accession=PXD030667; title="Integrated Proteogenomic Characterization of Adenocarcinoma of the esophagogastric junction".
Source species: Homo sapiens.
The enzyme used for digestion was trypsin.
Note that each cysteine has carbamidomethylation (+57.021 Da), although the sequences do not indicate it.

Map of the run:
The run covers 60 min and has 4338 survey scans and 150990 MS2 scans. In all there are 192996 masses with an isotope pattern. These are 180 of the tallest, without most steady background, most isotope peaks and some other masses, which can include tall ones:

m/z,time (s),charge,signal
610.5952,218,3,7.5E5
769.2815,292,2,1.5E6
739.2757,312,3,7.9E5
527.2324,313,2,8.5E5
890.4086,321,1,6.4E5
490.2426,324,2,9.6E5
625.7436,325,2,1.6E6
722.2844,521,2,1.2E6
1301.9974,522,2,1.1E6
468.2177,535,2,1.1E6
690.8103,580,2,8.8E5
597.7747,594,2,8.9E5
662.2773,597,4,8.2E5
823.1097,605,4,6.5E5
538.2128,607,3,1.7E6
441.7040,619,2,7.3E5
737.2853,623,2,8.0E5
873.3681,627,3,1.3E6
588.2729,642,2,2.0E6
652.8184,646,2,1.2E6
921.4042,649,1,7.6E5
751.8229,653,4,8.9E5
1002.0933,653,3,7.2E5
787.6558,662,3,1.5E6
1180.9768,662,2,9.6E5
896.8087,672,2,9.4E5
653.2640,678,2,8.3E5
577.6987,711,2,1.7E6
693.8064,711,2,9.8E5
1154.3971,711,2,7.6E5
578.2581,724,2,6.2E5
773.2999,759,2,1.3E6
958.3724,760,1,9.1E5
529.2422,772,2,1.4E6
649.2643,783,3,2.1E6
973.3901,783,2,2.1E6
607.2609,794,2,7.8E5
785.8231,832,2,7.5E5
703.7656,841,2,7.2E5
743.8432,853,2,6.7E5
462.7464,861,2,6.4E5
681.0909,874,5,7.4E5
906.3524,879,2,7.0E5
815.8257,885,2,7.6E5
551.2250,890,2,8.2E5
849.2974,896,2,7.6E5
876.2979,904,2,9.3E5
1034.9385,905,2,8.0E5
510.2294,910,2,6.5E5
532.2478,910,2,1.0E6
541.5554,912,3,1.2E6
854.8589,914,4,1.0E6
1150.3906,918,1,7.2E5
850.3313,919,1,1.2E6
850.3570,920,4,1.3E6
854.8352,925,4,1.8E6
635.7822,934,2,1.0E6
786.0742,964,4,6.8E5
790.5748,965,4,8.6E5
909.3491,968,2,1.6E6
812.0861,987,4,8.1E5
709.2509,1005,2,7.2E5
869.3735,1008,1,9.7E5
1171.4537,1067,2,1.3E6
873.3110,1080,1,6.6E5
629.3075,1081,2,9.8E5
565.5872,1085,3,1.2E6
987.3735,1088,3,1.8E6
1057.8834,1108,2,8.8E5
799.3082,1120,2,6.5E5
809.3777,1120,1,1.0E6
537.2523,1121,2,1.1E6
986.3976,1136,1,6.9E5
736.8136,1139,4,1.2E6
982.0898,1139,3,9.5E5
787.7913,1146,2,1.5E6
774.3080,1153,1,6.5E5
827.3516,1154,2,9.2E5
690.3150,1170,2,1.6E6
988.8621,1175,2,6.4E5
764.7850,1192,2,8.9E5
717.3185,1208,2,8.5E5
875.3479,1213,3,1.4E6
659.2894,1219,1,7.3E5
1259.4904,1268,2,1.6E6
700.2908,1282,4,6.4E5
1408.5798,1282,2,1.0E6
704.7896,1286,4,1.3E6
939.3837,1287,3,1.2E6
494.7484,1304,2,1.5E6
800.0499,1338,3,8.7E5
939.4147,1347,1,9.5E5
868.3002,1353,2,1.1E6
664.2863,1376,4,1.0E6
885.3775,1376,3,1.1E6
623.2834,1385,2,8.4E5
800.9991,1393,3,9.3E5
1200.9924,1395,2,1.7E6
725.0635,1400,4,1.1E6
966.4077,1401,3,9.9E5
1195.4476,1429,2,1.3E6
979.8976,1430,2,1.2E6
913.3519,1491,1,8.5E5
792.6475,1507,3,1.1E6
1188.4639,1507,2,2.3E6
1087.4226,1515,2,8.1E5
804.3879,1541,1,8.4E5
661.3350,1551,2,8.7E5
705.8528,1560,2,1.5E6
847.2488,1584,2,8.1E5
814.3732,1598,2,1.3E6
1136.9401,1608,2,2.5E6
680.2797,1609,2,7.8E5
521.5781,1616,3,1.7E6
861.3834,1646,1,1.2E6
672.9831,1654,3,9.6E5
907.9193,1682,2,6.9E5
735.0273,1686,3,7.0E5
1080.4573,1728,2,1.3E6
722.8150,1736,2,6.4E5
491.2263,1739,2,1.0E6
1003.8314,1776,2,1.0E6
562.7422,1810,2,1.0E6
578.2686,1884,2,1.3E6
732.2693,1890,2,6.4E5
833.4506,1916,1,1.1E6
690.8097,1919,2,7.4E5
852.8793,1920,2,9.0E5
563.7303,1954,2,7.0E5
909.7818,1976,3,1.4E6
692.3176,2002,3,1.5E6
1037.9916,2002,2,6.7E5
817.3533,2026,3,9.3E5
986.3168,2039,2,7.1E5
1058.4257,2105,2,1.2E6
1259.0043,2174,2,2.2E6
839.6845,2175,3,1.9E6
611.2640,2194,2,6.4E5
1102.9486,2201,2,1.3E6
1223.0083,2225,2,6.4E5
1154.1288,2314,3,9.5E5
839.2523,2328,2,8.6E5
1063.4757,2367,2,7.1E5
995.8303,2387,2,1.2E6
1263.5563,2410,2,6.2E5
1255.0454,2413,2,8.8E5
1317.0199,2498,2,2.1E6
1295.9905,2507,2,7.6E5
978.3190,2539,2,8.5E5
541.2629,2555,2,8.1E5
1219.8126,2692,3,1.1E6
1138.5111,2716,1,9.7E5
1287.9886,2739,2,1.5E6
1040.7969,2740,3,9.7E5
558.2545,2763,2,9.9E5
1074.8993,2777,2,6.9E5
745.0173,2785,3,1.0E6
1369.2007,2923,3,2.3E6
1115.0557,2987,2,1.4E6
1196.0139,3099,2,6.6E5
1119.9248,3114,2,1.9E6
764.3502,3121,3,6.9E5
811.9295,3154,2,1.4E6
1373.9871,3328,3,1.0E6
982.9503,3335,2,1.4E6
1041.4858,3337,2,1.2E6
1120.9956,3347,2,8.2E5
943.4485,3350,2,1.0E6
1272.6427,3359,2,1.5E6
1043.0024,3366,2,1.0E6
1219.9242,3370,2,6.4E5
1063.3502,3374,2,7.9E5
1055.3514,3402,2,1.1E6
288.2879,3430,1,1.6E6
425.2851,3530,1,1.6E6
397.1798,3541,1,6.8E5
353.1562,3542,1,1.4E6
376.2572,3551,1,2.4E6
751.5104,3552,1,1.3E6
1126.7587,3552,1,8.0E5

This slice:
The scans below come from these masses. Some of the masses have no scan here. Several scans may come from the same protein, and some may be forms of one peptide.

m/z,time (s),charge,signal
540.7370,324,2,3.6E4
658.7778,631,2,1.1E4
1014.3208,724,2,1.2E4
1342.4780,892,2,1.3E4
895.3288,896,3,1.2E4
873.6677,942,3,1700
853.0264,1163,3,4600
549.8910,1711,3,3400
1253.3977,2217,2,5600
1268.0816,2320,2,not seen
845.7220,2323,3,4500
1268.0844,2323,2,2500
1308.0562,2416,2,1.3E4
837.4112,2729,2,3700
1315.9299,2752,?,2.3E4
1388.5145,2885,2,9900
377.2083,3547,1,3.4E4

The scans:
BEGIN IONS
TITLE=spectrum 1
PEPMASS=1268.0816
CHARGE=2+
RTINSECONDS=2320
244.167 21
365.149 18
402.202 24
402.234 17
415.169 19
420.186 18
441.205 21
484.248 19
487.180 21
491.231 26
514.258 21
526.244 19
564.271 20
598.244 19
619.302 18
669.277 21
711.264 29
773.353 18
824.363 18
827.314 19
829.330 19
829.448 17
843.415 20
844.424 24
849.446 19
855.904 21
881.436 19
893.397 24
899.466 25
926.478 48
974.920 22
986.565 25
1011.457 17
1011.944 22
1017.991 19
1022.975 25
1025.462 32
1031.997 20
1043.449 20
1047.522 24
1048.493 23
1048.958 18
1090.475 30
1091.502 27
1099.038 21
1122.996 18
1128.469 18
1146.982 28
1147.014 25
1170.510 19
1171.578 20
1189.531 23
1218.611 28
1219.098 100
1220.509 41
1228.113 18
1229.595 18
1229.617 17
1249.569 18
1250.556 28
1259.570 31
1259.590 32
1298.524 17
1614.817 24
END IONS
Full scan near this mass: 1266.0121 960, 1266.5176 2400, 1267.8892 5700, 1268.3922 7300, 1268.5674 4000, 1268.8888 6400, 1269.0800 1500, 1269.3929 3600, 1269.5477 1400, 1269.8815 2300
Best match: NAASFPLRS[+79.9663]PQPVCSPAGSEGTPK
Estimated confidence: 90%
Protein: Nipped-B-like protein (NIPBL, Q6KC79)
Labelled peaks:
244.17,y2
402.23,y4
843.42,y9
1090.48,y11
1189.53,y12
1022.98,y19++
491.23,b5
1249.57,b11
514.26,y5-NH3
1047.52,y20-H3PO4++
926.48,b9-H3PO4
1219.10,prec-H3PO4++
1259.57,prec-NH3++

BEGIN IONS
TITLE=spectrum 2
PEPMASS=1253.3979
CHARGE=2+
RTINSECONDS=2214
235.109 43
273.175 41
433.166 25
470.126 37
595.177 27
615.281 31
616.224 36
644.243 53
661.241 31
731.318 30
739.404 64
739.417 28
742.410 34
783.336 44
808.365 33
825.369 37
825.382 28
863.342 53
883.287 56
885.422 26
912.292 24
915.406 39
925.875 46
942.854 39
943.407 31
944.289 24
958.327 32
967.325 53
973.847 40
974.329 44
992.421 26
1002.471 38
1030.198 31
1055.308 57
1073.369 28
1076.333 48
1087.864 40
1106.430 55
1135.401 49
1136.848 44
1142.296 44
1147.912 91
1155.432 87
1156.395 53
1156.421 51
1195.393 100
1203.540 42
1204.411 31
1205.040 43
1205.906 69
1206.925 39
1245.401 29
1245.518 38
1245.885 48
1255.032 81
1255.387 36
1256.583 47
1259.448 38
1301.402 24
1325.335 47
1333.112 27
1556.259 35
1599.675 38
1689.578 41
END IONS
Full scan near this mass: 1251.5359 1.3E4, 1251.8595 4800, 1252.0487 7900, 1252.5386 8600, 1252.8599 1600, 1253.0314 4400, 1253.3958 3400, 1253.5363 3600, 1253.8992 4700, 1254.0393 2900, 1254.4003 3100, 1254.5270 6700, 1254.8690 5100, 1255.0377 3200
Best match: none found

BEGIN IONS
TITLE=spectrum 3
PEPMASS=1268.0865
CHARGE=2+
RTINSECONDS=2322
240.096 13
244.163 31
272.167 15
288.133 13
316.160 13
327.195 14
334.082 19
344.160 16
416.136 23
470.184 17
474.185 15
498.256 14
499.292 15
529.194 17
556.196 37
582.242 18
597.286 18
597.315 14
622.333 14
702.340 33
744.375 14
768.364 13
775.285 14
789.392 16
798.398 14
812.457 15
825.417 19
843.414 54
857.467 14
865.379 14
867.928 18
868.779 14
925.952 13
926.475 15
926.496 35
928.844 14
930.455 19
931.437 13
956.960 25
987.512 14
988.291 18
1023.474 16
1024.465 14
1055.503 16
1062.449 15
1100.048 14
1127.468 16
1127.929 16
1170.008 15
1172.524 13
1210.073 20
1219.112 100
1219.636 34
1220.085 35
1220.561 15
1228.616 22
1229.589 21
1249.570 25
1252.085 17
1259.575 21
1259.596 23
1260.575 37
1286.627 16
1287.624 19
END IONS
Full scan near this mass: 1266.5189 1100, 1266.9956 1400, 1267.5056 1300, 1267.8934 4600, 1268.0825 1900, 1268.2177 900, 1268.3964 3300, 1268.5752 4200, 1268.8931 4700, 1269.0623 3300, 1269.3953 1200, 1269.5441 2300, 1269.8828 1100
Same precursor as scan 1 and at about the same time. Shared peaks include scan 1's b11, y2 and y9.
Best match: NAASFPLRS[+79.9663]PQPVCSPAGSEGTPK
Estimated confidence: 90%
Protein: Nipped-B-like protein (NIPBL, Q6KC79)
Labelled peaks:
244.16,y2
843.41,y9
930.46,y10
1286.63,y13
344.16,b4
857.47,b8
1024.47,b9
1249.57,b11
825.42,y9-H2O
1172.52,y12-NH3
240.10,b3-NH3
926.48,b9-H3PO4
316.16,a4
1219.11,prec-H3PO4++
1259.58,prec-NH3++
1287.62,y13 M+1

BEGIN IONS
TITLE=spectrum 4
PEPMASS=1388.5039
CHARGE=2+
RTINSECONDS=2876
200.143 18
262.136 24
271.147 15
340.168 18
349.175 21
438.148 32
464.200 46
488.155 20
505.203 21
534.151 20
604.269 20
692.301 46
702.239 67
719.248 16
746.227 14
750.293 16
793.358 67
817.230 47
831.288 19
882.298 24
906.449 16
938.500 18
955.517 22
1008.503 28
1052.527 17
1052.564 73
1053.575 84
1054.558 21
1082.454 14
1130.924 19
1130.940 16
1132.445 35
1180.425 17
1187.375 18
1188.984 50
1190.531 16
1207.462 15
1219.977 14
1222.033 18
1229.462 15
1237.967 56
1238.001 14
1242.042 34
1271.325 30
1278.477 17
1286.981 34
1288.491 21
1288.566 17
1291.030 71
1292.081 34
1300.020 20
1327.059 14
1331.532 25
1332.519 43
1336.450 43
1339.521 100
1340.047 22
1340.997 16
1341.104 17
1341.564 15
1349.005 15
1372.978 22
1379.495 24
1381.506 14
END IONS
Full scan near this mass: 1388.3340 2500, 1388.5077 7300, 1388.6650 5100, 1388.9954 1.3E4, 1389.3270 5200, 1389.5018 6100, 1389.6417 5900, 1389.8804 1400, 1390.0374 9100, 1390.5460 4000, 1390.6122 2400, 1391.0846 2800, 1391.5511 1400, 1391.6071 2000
Best match: NRS[+79.9663]PS[+79.9663]DSDMEDYS[+79.9663]PPPSLSEVAR
Estimated confidence: 40%
Runners-up: NRS[+79.9663]PS[+79.9663]DS[+79.9663]DMEDYSPPPSLSEVAR 5%
The peaks do not settle the modification site.
Protein: Nipped-B-like protein (NIPBL, Q6KC79), if the peptide is right
Labelled peaks for the leading candidate:
955.52,y9
1052.56,y10
271.15,b2
438.15,b3
817.23,b6
938.50,y9-NH3
340.17,b3-H3PO4
719.25,b6-H3PO4
1339.52,prec-H3PO4++
1379.50,prec-H2O++
1053.58,y10 M+1

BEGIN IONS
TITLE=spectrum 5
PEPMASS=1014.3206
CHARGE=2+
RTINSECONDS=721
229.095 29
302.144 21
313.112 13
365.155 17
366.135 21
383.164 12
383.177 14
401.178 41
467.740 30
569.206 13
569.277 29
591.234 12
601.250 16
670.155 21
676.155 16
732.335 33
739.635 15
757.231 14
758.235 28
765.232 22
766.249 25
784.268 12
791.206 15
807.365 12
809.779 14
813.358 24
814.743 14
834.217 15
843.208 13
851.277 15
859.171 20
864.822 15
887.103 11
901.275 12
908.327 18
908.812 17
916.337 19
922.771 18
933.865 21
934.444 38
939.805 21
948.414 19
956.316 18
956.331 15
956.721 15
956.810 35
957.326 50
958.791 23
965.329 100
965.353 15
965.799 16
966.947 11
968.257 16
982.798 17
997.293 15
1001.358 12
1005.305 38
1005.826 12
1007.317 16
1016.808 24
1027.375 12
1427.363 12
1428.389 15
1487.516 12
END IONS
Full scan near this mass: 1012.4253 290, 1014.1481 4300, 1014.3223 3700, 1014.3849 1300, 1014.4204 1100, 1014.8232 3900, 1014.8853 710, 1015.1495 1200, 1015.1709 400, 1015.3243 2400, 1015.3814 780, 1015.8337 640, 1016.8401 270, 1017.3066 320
Best match: NNTAAET[+79.9663]EDDES[+79.9663]DGEDR
Estimated confidence: 90%
Protein: Nipped-B-like protein (NIPBL, Q6KC79)
Labelled peaks:
591.23,y5
758.24,y6
1427.36,y11
229.10,b2
401.18,b4
601.25,b6
851.28,y15-H3PO4++
908.33,y16-H3PO4++
313.11,b3-NH3
383.16,b4-H2O
765.23,b7-NH3
302.14,a3
965.33,prec-H3PO4++
1005.31,prec-H2O++
1005.83,prec-NH3++

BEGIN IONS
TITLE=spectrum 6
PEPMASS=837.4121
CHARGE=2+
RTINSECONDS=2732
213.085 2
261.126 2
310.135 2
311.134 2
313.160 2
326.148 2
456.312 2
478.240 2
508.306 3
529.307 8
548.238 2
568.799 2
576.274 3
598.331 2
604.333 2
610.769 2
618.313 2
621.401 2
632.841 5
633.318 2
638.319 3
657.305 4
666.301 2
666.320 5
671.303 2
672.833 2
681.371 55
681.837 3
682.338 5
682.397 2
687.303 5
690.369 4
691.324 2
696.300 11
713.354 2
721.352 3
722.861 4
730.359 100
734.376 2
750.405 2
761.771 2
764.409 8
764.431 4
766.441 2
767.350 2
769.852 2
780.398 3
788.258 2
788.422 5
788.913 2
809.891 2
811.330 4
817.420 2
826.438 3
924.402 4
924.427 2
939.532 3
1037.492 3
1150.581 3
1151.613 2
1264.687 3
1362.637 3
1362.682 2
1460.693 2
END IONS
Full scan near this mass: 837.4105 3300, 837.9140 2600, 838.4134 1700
Best match: DVPPDILLDS[+79.9663]PERK
Estimated confidence: 99%
Protein: Nipped-B-like protein (NIPBL, Q6KC79)
Labelled peaks:
529.31,y4
696.30,y5
811.33,y6
924.43,y7
1037.49,y8
1150.58,y9
633.32,y10++
1362.68,y11
681.84,y11++
730.36,y12++
750.41,b7
598.33,y5-H3PO4
713.35,y6-H3PO4
826.44,y7-H3PO4
939.53,y8-H3PO4
1264.69,y11-H3PO4
632.84,y11-H3PO4++
672.83,y11-H2O++
681.37,y12-H3PO4++
721.35,y12-H2O++
788.42,prec-H3PO4++
213.09,int. PD

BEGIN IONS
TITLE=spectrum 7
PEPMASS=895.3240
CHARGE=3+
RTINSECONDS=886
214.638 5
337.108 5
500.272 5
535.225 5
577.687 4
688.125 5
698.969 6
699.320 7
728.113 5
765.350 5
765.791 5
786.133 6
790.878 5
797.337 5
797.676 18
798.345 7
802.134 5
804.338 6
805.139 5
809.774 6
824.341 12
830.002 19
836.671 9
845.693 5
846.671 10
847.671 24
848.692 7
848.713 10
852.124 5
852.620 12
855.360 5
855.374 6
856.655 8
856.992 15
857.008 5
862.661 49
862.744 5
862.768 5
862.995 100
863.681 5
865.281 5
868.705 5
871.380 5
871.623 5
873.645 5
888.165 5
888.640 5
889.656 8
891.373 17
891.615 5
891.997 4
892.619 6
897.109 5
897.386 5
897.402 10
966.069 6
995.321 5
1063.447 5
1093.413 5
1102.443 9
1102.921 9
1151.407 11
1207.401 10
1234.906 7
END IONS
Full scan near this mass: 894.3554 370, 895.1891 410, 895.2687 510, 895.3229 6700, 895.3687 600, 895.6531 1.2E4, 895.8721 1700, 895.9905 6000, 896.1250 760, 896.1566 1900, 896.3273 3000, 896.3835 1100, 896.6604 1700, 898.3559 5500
Best match: KSS[+79.9663]PSKENESS[+79.9663]DS[+79.9663]EEEVS[+79.9663]RPR
Estimated confidence: 10%
Runners-up: KSS[+79.9663]PSKENES[+79.9663]S[+79.9663]DSEEEVS[+79.9663]RPR 5%; KSS[+79.9663]PSKENES[+79.9663]SDS[+79.9663]EEEVS[+79.9663]RPR 5%; KSS[+79.9663]PSKENES[+79.9663]S[+79.9663]DS[+79.9663]EEEVSRPR 5%
The peaks do not settle the modification site.
Protein: Nipped-B-like protein (NIPBL, Q6KC79), if the peptide is right
Labelled peaks for the leading candidate:
214.64,y3++
995.32,y15++
1151.41,y18++
1234.91,y19++
852.62,y20+++
824.34,b7
1063.45,y8-H2O
862.66,prec-H3PO4+++
863.00,prec-H3PO4+++ M+1

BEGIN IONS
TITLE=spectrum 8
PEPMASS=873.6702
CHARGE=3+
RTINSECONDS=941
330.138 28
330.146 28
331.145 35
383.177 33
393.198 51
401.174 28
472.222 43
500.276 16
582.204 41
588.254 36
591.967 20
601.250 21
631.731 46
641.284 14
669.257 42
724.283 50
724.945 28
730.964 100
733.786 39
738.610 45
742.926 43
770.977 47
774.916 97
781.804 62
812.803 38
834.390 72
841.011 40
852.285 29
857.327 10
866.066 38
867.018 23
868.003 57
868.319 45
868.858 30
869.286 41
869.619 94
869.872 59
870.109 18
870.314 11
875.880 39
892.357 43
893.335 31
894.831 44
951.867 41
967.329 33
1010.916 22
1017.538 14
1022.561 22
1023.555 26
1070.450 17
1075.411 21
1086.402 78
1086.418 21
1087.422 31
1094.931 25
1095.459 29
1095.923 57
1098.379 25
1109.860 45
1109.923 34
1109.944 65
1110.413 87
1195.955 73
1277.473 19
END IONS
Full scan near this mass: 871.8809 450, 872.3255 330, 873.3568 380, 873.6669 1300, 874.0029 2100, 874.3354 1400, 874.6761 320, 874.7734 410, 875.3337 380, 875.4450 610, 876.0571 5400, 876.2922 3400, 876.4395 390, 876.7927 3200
Best match: NNTAAETEDDESDGEDRGGGTS[+79.9663]GVR
Estimated confidence: 45%
Runners-up: NNTAAETEDDESDGEDRGGGT[+79.9663]SGVR 25%; NNTAAETEDDES[+79.9663]DGEDRGGGTSGVR 20%
The peaks do not settle the modification site.
Protein: a variant or close relative of Nipped-B-like protein (NIPBL, Q6KC79)
Labelled peaks for the leading candidate:
894.83,y17++
1109.92,y21++
1195.96,y23++
330.14,b3
401.17,b4
472.22,b5
601.25,b6
1277.47,b12
1095.92,b22-H3PO4++
841.01,prec-H3PO4+++
868.00,prec-NH3+++

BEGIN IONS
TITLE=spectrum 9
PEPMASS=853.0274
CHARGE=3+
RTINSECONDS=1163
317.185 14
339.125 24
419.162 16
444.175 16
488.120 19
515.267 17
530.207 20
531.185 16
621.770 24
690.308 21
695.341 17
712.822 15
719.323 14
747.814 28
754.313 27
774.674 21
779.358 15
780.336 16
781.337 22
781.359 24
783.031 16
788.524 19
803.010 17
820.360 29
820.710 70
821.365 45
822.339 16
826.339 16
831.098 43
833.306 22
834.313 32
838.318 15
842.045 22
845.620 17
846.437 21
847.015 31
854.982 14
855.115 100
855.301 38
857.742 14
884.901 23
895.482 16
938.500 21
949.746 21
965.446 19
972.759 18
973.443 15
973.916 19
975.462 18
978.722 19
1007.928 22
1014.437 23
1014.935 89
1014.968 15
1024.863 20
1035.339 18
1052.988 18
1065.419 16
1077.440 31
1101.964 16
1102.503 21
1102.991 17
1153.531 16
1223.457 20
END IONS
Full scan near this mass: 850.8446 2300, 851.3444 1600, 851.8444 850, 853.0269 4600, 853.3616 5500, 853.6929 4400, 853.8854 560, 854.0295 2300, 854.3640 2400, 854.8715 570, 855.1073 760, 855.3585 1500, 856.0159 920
Best match: SMHSSPASSNYQQTTISHS[+79.9663]PSSR
Estimated confidence: 20%
Runners-up: LGMDSADSSSQKQNNKT[+79.9663]EMYDK 15%; SMHSSPASSNYQQTTIS[+79.9663]HSPSSR 5%
Protein: Nipped-B-like protein (NIPBL, Q6KC79), if the peptide is right
Labelled peaks for the leading candidate:
419.16,y7++
1014.44,y18++
780.34,y21+++
530.21,b5
515.27,y5-H3PO4
965.45,y18-H3PO4++
820.36,prec-H3PO4+++
847.02,prec-H2O+++

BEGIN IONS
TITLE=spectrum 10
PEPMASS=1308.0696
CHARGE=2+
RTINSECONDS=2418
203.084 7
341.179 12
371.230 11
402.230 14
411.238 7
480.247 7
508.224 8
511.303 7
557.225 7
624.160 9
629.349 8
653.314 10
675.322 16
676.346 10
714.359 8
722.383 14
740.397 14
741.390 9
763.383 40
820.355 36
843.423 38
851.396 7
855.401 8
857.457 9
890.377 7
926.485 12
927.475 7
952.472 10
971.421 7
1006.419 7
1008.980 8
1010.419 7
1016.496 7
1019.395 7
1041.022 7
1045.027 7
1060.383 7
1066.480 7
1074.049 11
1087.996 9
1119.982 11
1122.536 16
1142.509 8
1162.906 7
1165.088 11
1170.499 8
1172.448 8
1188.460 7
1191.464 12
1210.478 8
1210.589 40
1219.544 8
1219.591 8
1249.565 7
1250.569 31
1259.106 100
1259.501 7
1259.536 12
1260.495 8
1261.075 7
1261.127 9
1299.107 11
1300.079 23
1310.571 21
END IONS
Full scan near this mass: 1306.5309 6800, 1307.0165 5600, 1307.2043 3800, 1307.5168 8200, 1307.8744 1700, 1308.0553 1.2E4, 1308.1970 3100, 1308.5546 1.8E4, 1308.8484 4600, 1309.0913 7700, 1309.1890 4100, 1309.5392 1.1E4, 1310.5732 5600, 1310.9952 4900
Compared with scan 3, this peptide measures about 79.97 Da heavier. Recurring here: scan 3's b8, b11 and y9. Shifted by that mass: that scan's y10 to 1010.42.
Best match: NAASFPLRS[+79.9663]PQPVCS[+79.9663]PAGSEGTPK
Estimated confidence: 85%
Protein: Nipped-B-like protein (NIPBL, Q6KC79)
Labelled peaks:
402.23,y4
675.32,y7
843.42,y9
1010.42,y10
857.46,b8
1249.57,b11
926.49,b9-H3PO4
714.36,b13-H2O++
1259.11,prec-H3PO4++

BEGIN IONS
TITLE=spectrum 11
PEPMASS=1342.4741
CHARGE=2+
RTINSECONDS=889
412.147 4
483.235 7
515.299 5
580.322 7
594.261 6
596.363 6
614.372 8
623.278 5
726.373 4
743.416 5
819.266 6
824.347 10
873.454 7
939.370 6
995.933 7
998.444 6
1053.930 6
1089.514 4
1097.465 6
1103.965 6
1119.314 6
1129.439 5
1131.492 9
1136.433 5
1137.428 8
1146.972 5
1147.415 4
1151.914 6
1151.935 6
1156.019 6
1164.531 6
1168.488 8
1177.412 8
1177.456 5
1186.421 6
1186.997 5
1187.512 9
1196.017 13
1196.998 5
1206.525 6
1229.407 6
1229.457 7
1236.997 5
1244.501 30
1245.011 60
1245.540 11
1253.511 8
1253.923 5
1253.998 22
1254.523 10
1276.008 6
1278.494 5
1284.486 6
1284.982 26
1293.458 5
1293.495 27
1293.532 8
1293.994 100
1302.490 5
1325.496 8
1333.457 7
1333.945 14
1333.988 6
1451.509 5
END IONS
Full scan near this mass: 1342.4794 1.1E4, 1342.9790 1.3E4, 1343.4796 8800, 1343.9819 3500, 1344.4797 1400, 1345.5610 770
Best match: KSS[+79.9663]PSKENES[+79.9663]S[+79.9663]DS[+79.9663]EEEVSRPR
Estimated confidence: 25%
Runners-up: KSSPS[+79.9663]KENES[+79.9663]S[+79.9663]DS[+79.9663]EEEVSRPR 10%; KS[+79.9663]SPSKENES[+79.9663]S[+79.9663]DS[+79.9663]EEEVSRPR 10%; KSS[+79.9663]PSKENES[+79.9663]S[+79.9663]DSEEEVS[+79.9663]RPR 5%
The peaks do not settle the modification site.
Protein: Nipped-B-like protein (NIPBL, Q6KC79), if the peptide is right
Labelled peaks for the leading candidate:
515.30,y4
614.37,y5
743.42,y6
1168.49,y9
824.35,b7
596.36,y5-H2O
726.37,b7-H3PO4
1333.46,prec-H2O++
1333.95,prec-NH3++

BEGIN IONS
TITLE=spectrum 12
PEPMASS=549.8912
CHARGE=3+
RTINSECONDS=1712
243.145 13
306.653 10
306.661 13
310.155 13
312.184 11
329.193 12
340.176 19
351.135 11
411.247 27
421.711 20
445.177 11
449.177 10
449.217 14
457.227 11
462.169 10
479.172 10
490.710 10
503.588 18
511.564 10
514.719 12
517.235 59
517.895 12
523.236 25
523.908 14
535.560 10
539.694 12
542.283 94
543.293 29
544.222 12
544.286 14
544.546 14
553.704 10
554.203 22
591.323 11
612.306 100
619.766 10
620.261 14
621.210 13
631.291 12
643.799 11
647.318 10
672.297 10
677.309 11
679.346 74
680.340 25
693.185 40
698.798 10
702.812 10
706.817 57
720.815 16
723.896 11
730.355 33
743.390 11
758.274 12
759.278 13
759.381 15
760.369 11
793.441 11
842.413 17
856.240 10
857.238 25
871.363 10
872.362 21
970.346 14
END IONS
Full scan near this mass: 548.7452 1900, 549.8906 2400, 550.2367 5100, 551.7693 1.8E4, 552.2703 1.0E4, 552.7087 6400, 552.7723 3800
Best match: HGS[+79.9663]SEDYLHMVHR
Estimated confidence: 90%
Runners-up: HGSS[+79.9663]EDYLHMVHR 10%
The peaks do not settle the modification site.
Protein: Nipped-B-like protein (NIPBL, Q6KC79)
Labelled peaks for the leading candidate:
312.18,y2
411.25,y3
542.28,y4
679.35,y5
340.18,y5++
643.80,y10++
693.19,b6
856.24,b7
553.70,b9++
706.82,y12-H3PO4++
351.14,b4-H3PO4
758.27,b7-H3PO4
871.36,b8-H3PO4
619.77,b11-H3PO4++
517.24,prec-H3PO4+++
544.22,prec-NH3+++

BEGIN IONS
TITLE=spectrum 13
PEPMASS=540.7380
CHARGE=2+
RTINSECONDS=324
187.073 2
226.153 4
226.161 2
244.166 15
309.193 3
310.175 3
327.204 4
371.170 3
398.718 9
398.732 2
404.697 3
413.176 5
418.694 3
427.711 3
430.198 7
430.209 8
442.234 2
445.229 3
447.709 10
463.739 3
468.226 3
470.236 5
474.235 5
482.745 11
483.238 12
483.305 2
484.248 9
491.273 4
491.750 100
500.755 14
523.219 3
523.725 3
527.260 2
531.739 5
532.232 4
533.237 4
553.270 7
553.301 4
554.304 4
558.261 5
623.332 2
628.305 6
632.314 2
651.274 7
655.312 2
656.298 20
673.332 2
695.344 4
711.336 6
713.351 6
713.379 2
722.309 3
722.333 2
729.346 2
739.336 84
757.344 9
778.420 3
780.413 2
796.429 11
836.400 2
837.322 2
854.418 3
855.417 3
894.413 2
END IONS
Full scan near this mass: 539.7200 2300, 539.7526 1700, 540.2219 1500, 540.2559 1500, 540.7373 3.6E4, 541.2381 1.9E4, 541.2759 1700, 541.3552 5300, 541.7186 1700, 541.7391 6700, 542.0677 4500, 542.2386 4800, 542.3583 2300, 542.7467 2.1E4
Best match: GESRPET[+79.9663]PK
Estimated confidence: 99%
Protein: Nipped-B-like protein (NIPBL, Q6KC79)
Labelled peaks:
244.17,y2
651.27,y5
894.41,y7
447.71,y7++
187.07,b2
430.21,b4
527.26,b5
656.30,b6
837.32,b7
327.20,y3-H3PO4
553.30,y5-H3PO4
796.43,y7-H3PO4
398.72,y7-H3PO4++
413.18,b4-NH3
739.34,b7-H3PO4
836.40,b8-H3PO4
418.69,b8-H3PO4++
628.31,a6
491.75,prec-H3PO4++
531.74,prec-H2O++
532.23,prec-NH3++
470.24,int. ESRP

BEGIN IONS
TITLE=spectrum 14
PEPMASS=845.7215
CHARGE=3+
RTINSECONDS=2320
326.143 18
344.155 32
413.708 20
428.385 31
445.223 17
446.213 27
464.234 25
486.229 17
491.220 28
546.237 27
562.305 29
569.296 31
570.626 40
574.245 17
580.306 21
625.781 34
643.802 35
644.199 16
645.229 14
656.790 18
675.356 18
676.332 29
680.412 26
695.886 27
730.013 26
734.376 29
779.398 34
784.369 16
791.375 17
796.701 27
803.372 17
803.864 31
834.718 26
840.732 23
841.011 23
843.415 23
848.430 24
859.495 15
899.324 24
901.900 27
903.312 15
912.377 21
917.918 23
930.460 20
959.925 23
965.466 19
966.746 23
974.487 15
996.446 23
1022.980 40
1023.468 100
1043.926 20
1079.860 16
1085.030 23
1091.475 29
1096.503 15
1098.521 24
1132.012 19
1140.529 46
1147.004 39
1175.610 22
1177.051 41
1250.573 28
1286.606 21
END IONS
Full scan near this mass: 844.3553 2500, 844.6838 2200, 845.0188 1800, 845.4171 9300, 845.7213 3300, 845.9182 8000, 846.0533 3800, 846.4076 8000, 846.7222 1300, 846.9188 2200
Same neutral mass as scan 1, in a different charge state and at about the same time. The peaks in common include scan 1's b5, y9 and y19++.
Best match: NAASFPLRS[+79.9663]PQPVCSPAGSEGTPK
Estimated confidence: 90%
Protein: Nipped-B-like protein (NIPBL, Q6KC79)
Labelled peaks:
843.42,y9
930.46,y10
1286.61,y13
643.80,y13++
917.92,y17++
1022.98,y19++
1096.50,y20++
344.16,b4
491.22,b5
803.37,b14++
413.71,y9-NH3++
965.47,y18-H2O++
326.14,b4-H2O

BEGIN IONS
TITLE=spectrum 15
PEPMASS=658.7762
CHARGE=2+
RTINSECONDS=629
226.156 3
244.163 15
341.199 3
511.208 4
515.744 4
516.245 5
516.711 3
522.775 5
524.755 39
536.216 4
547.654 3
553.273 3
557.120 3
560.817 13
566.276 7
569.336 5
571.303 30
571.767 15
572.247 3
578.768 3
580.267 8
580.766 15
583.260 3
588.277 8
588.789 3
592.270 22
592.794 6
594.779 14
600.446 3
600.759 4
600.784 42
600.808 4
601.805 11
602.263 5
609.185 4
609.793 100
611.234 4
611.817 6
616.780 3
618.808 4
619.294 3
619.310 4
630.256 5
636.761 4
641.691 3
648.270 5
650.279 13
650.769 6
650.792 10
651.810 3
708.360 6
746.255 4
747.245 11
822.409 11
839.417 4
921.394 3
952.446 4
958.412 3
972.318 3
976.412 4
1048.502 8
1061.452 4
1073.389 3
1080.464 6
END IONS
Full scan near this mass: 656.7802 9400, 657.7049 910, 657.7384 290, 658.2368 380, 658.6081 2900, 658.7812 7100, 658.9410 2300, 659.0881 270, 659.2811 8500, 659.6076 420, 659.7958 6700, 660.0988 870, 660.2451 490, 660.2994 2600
Best match: ST[+79.9663]PENHPETPK
Estimated confidence: 85%
Runners-up: S[+79.9663]TPENHPETPK 10%
The peaks do not settle the modification site.
Protein: Nipped-B-like protein (NIPBL, Q6KC79)
Labelled peaks for the leading candidate:
244.16,y2
571.30,y5
708.36,y6
822.41,y7
1048.50,y9
524.76,y9++
609.19,b5
746.26,b6
1073.39,b9
226.16,y2-H2O
515.74,y9-H2O++
516.25,y9-NH3++
566.28,y10-H3PO4++
511.21,b5-H3PO4
648.27,b6-H3PO4
609.79,prec-H3PO4++
650.28,prec-NH3++

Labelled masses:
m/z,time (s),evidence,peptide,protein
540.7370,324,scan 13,GESRPET[+79.9663]PK,NIPBL
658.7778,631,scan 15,ST[+79.9663]PENHPETPK (site uncertain),NIPBL
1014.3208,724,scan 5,NNTAAET[+79.9663]EDDES[+79.9663]DGEDR,NIPBL
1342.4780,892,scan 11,KSS[+79.9663]PSKENES[+79.9663]S[+79.9663]DS[+79.9663]EEEVSRPR (only a guess),"NIPBL, if the peptide is right"
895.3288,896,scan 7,KSS[+79.9663]PSKENESS[+79.9663]DS[+79.9663]EEEVS[+79.9663]RPR (only a guess),"NIPBL, if the peptide is right"
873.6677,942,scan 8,NNTAAETEDDESDGEDRGGGTS[+79.9663]GVR (site uncertain),a variant or close relative of NIPBL
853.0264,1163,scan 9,SMHSSPASSNYQQTTISHS[+79.9663]PSSR (only a guess),"NIPBL, if the peptide is right"
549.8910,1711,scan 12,HGS[+79.9663]SEDYLHMVHR (site uncertain),NIPBL
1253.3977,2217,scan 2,unknown,-
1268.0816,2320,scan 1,NAASFPLRS[+79.9663]PQPVCSPAGSEGTPK,NIPBL
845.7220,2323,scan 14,NAASFPLRS[+79.9663]PQPVCSPAGSEGTPK,NIPBL
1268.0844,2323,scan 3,NAASFPLRS[+79.9663]PQPVCSPAGSEGTPK,NIPBL
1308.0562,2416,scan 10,NAASFPLRS[+79.9663]PQPVCS[+79.9663]PAGSEGTPK,NIPBL
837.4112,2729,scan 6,DVPPDILLDS[+79.9663]PERK,NIPBL
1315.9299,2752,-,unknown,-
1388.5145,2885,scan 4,NRS[+79.9663]PS[+79.9663]DSDMEDYS[+79.9663]PPPSLSEVAR (only a guess),"NIPBL, if the peptide is right"
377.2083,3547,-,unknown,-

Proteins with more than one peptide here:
- Scans 1, 3, 5, 6, 8, 10, 12, 13, 14 and 15: 7 peptides of Nipped-B-like protein (NIPBL, Q6KC79) or of its close relatives. Scans 4, 7, 9 and 11 may belong here too.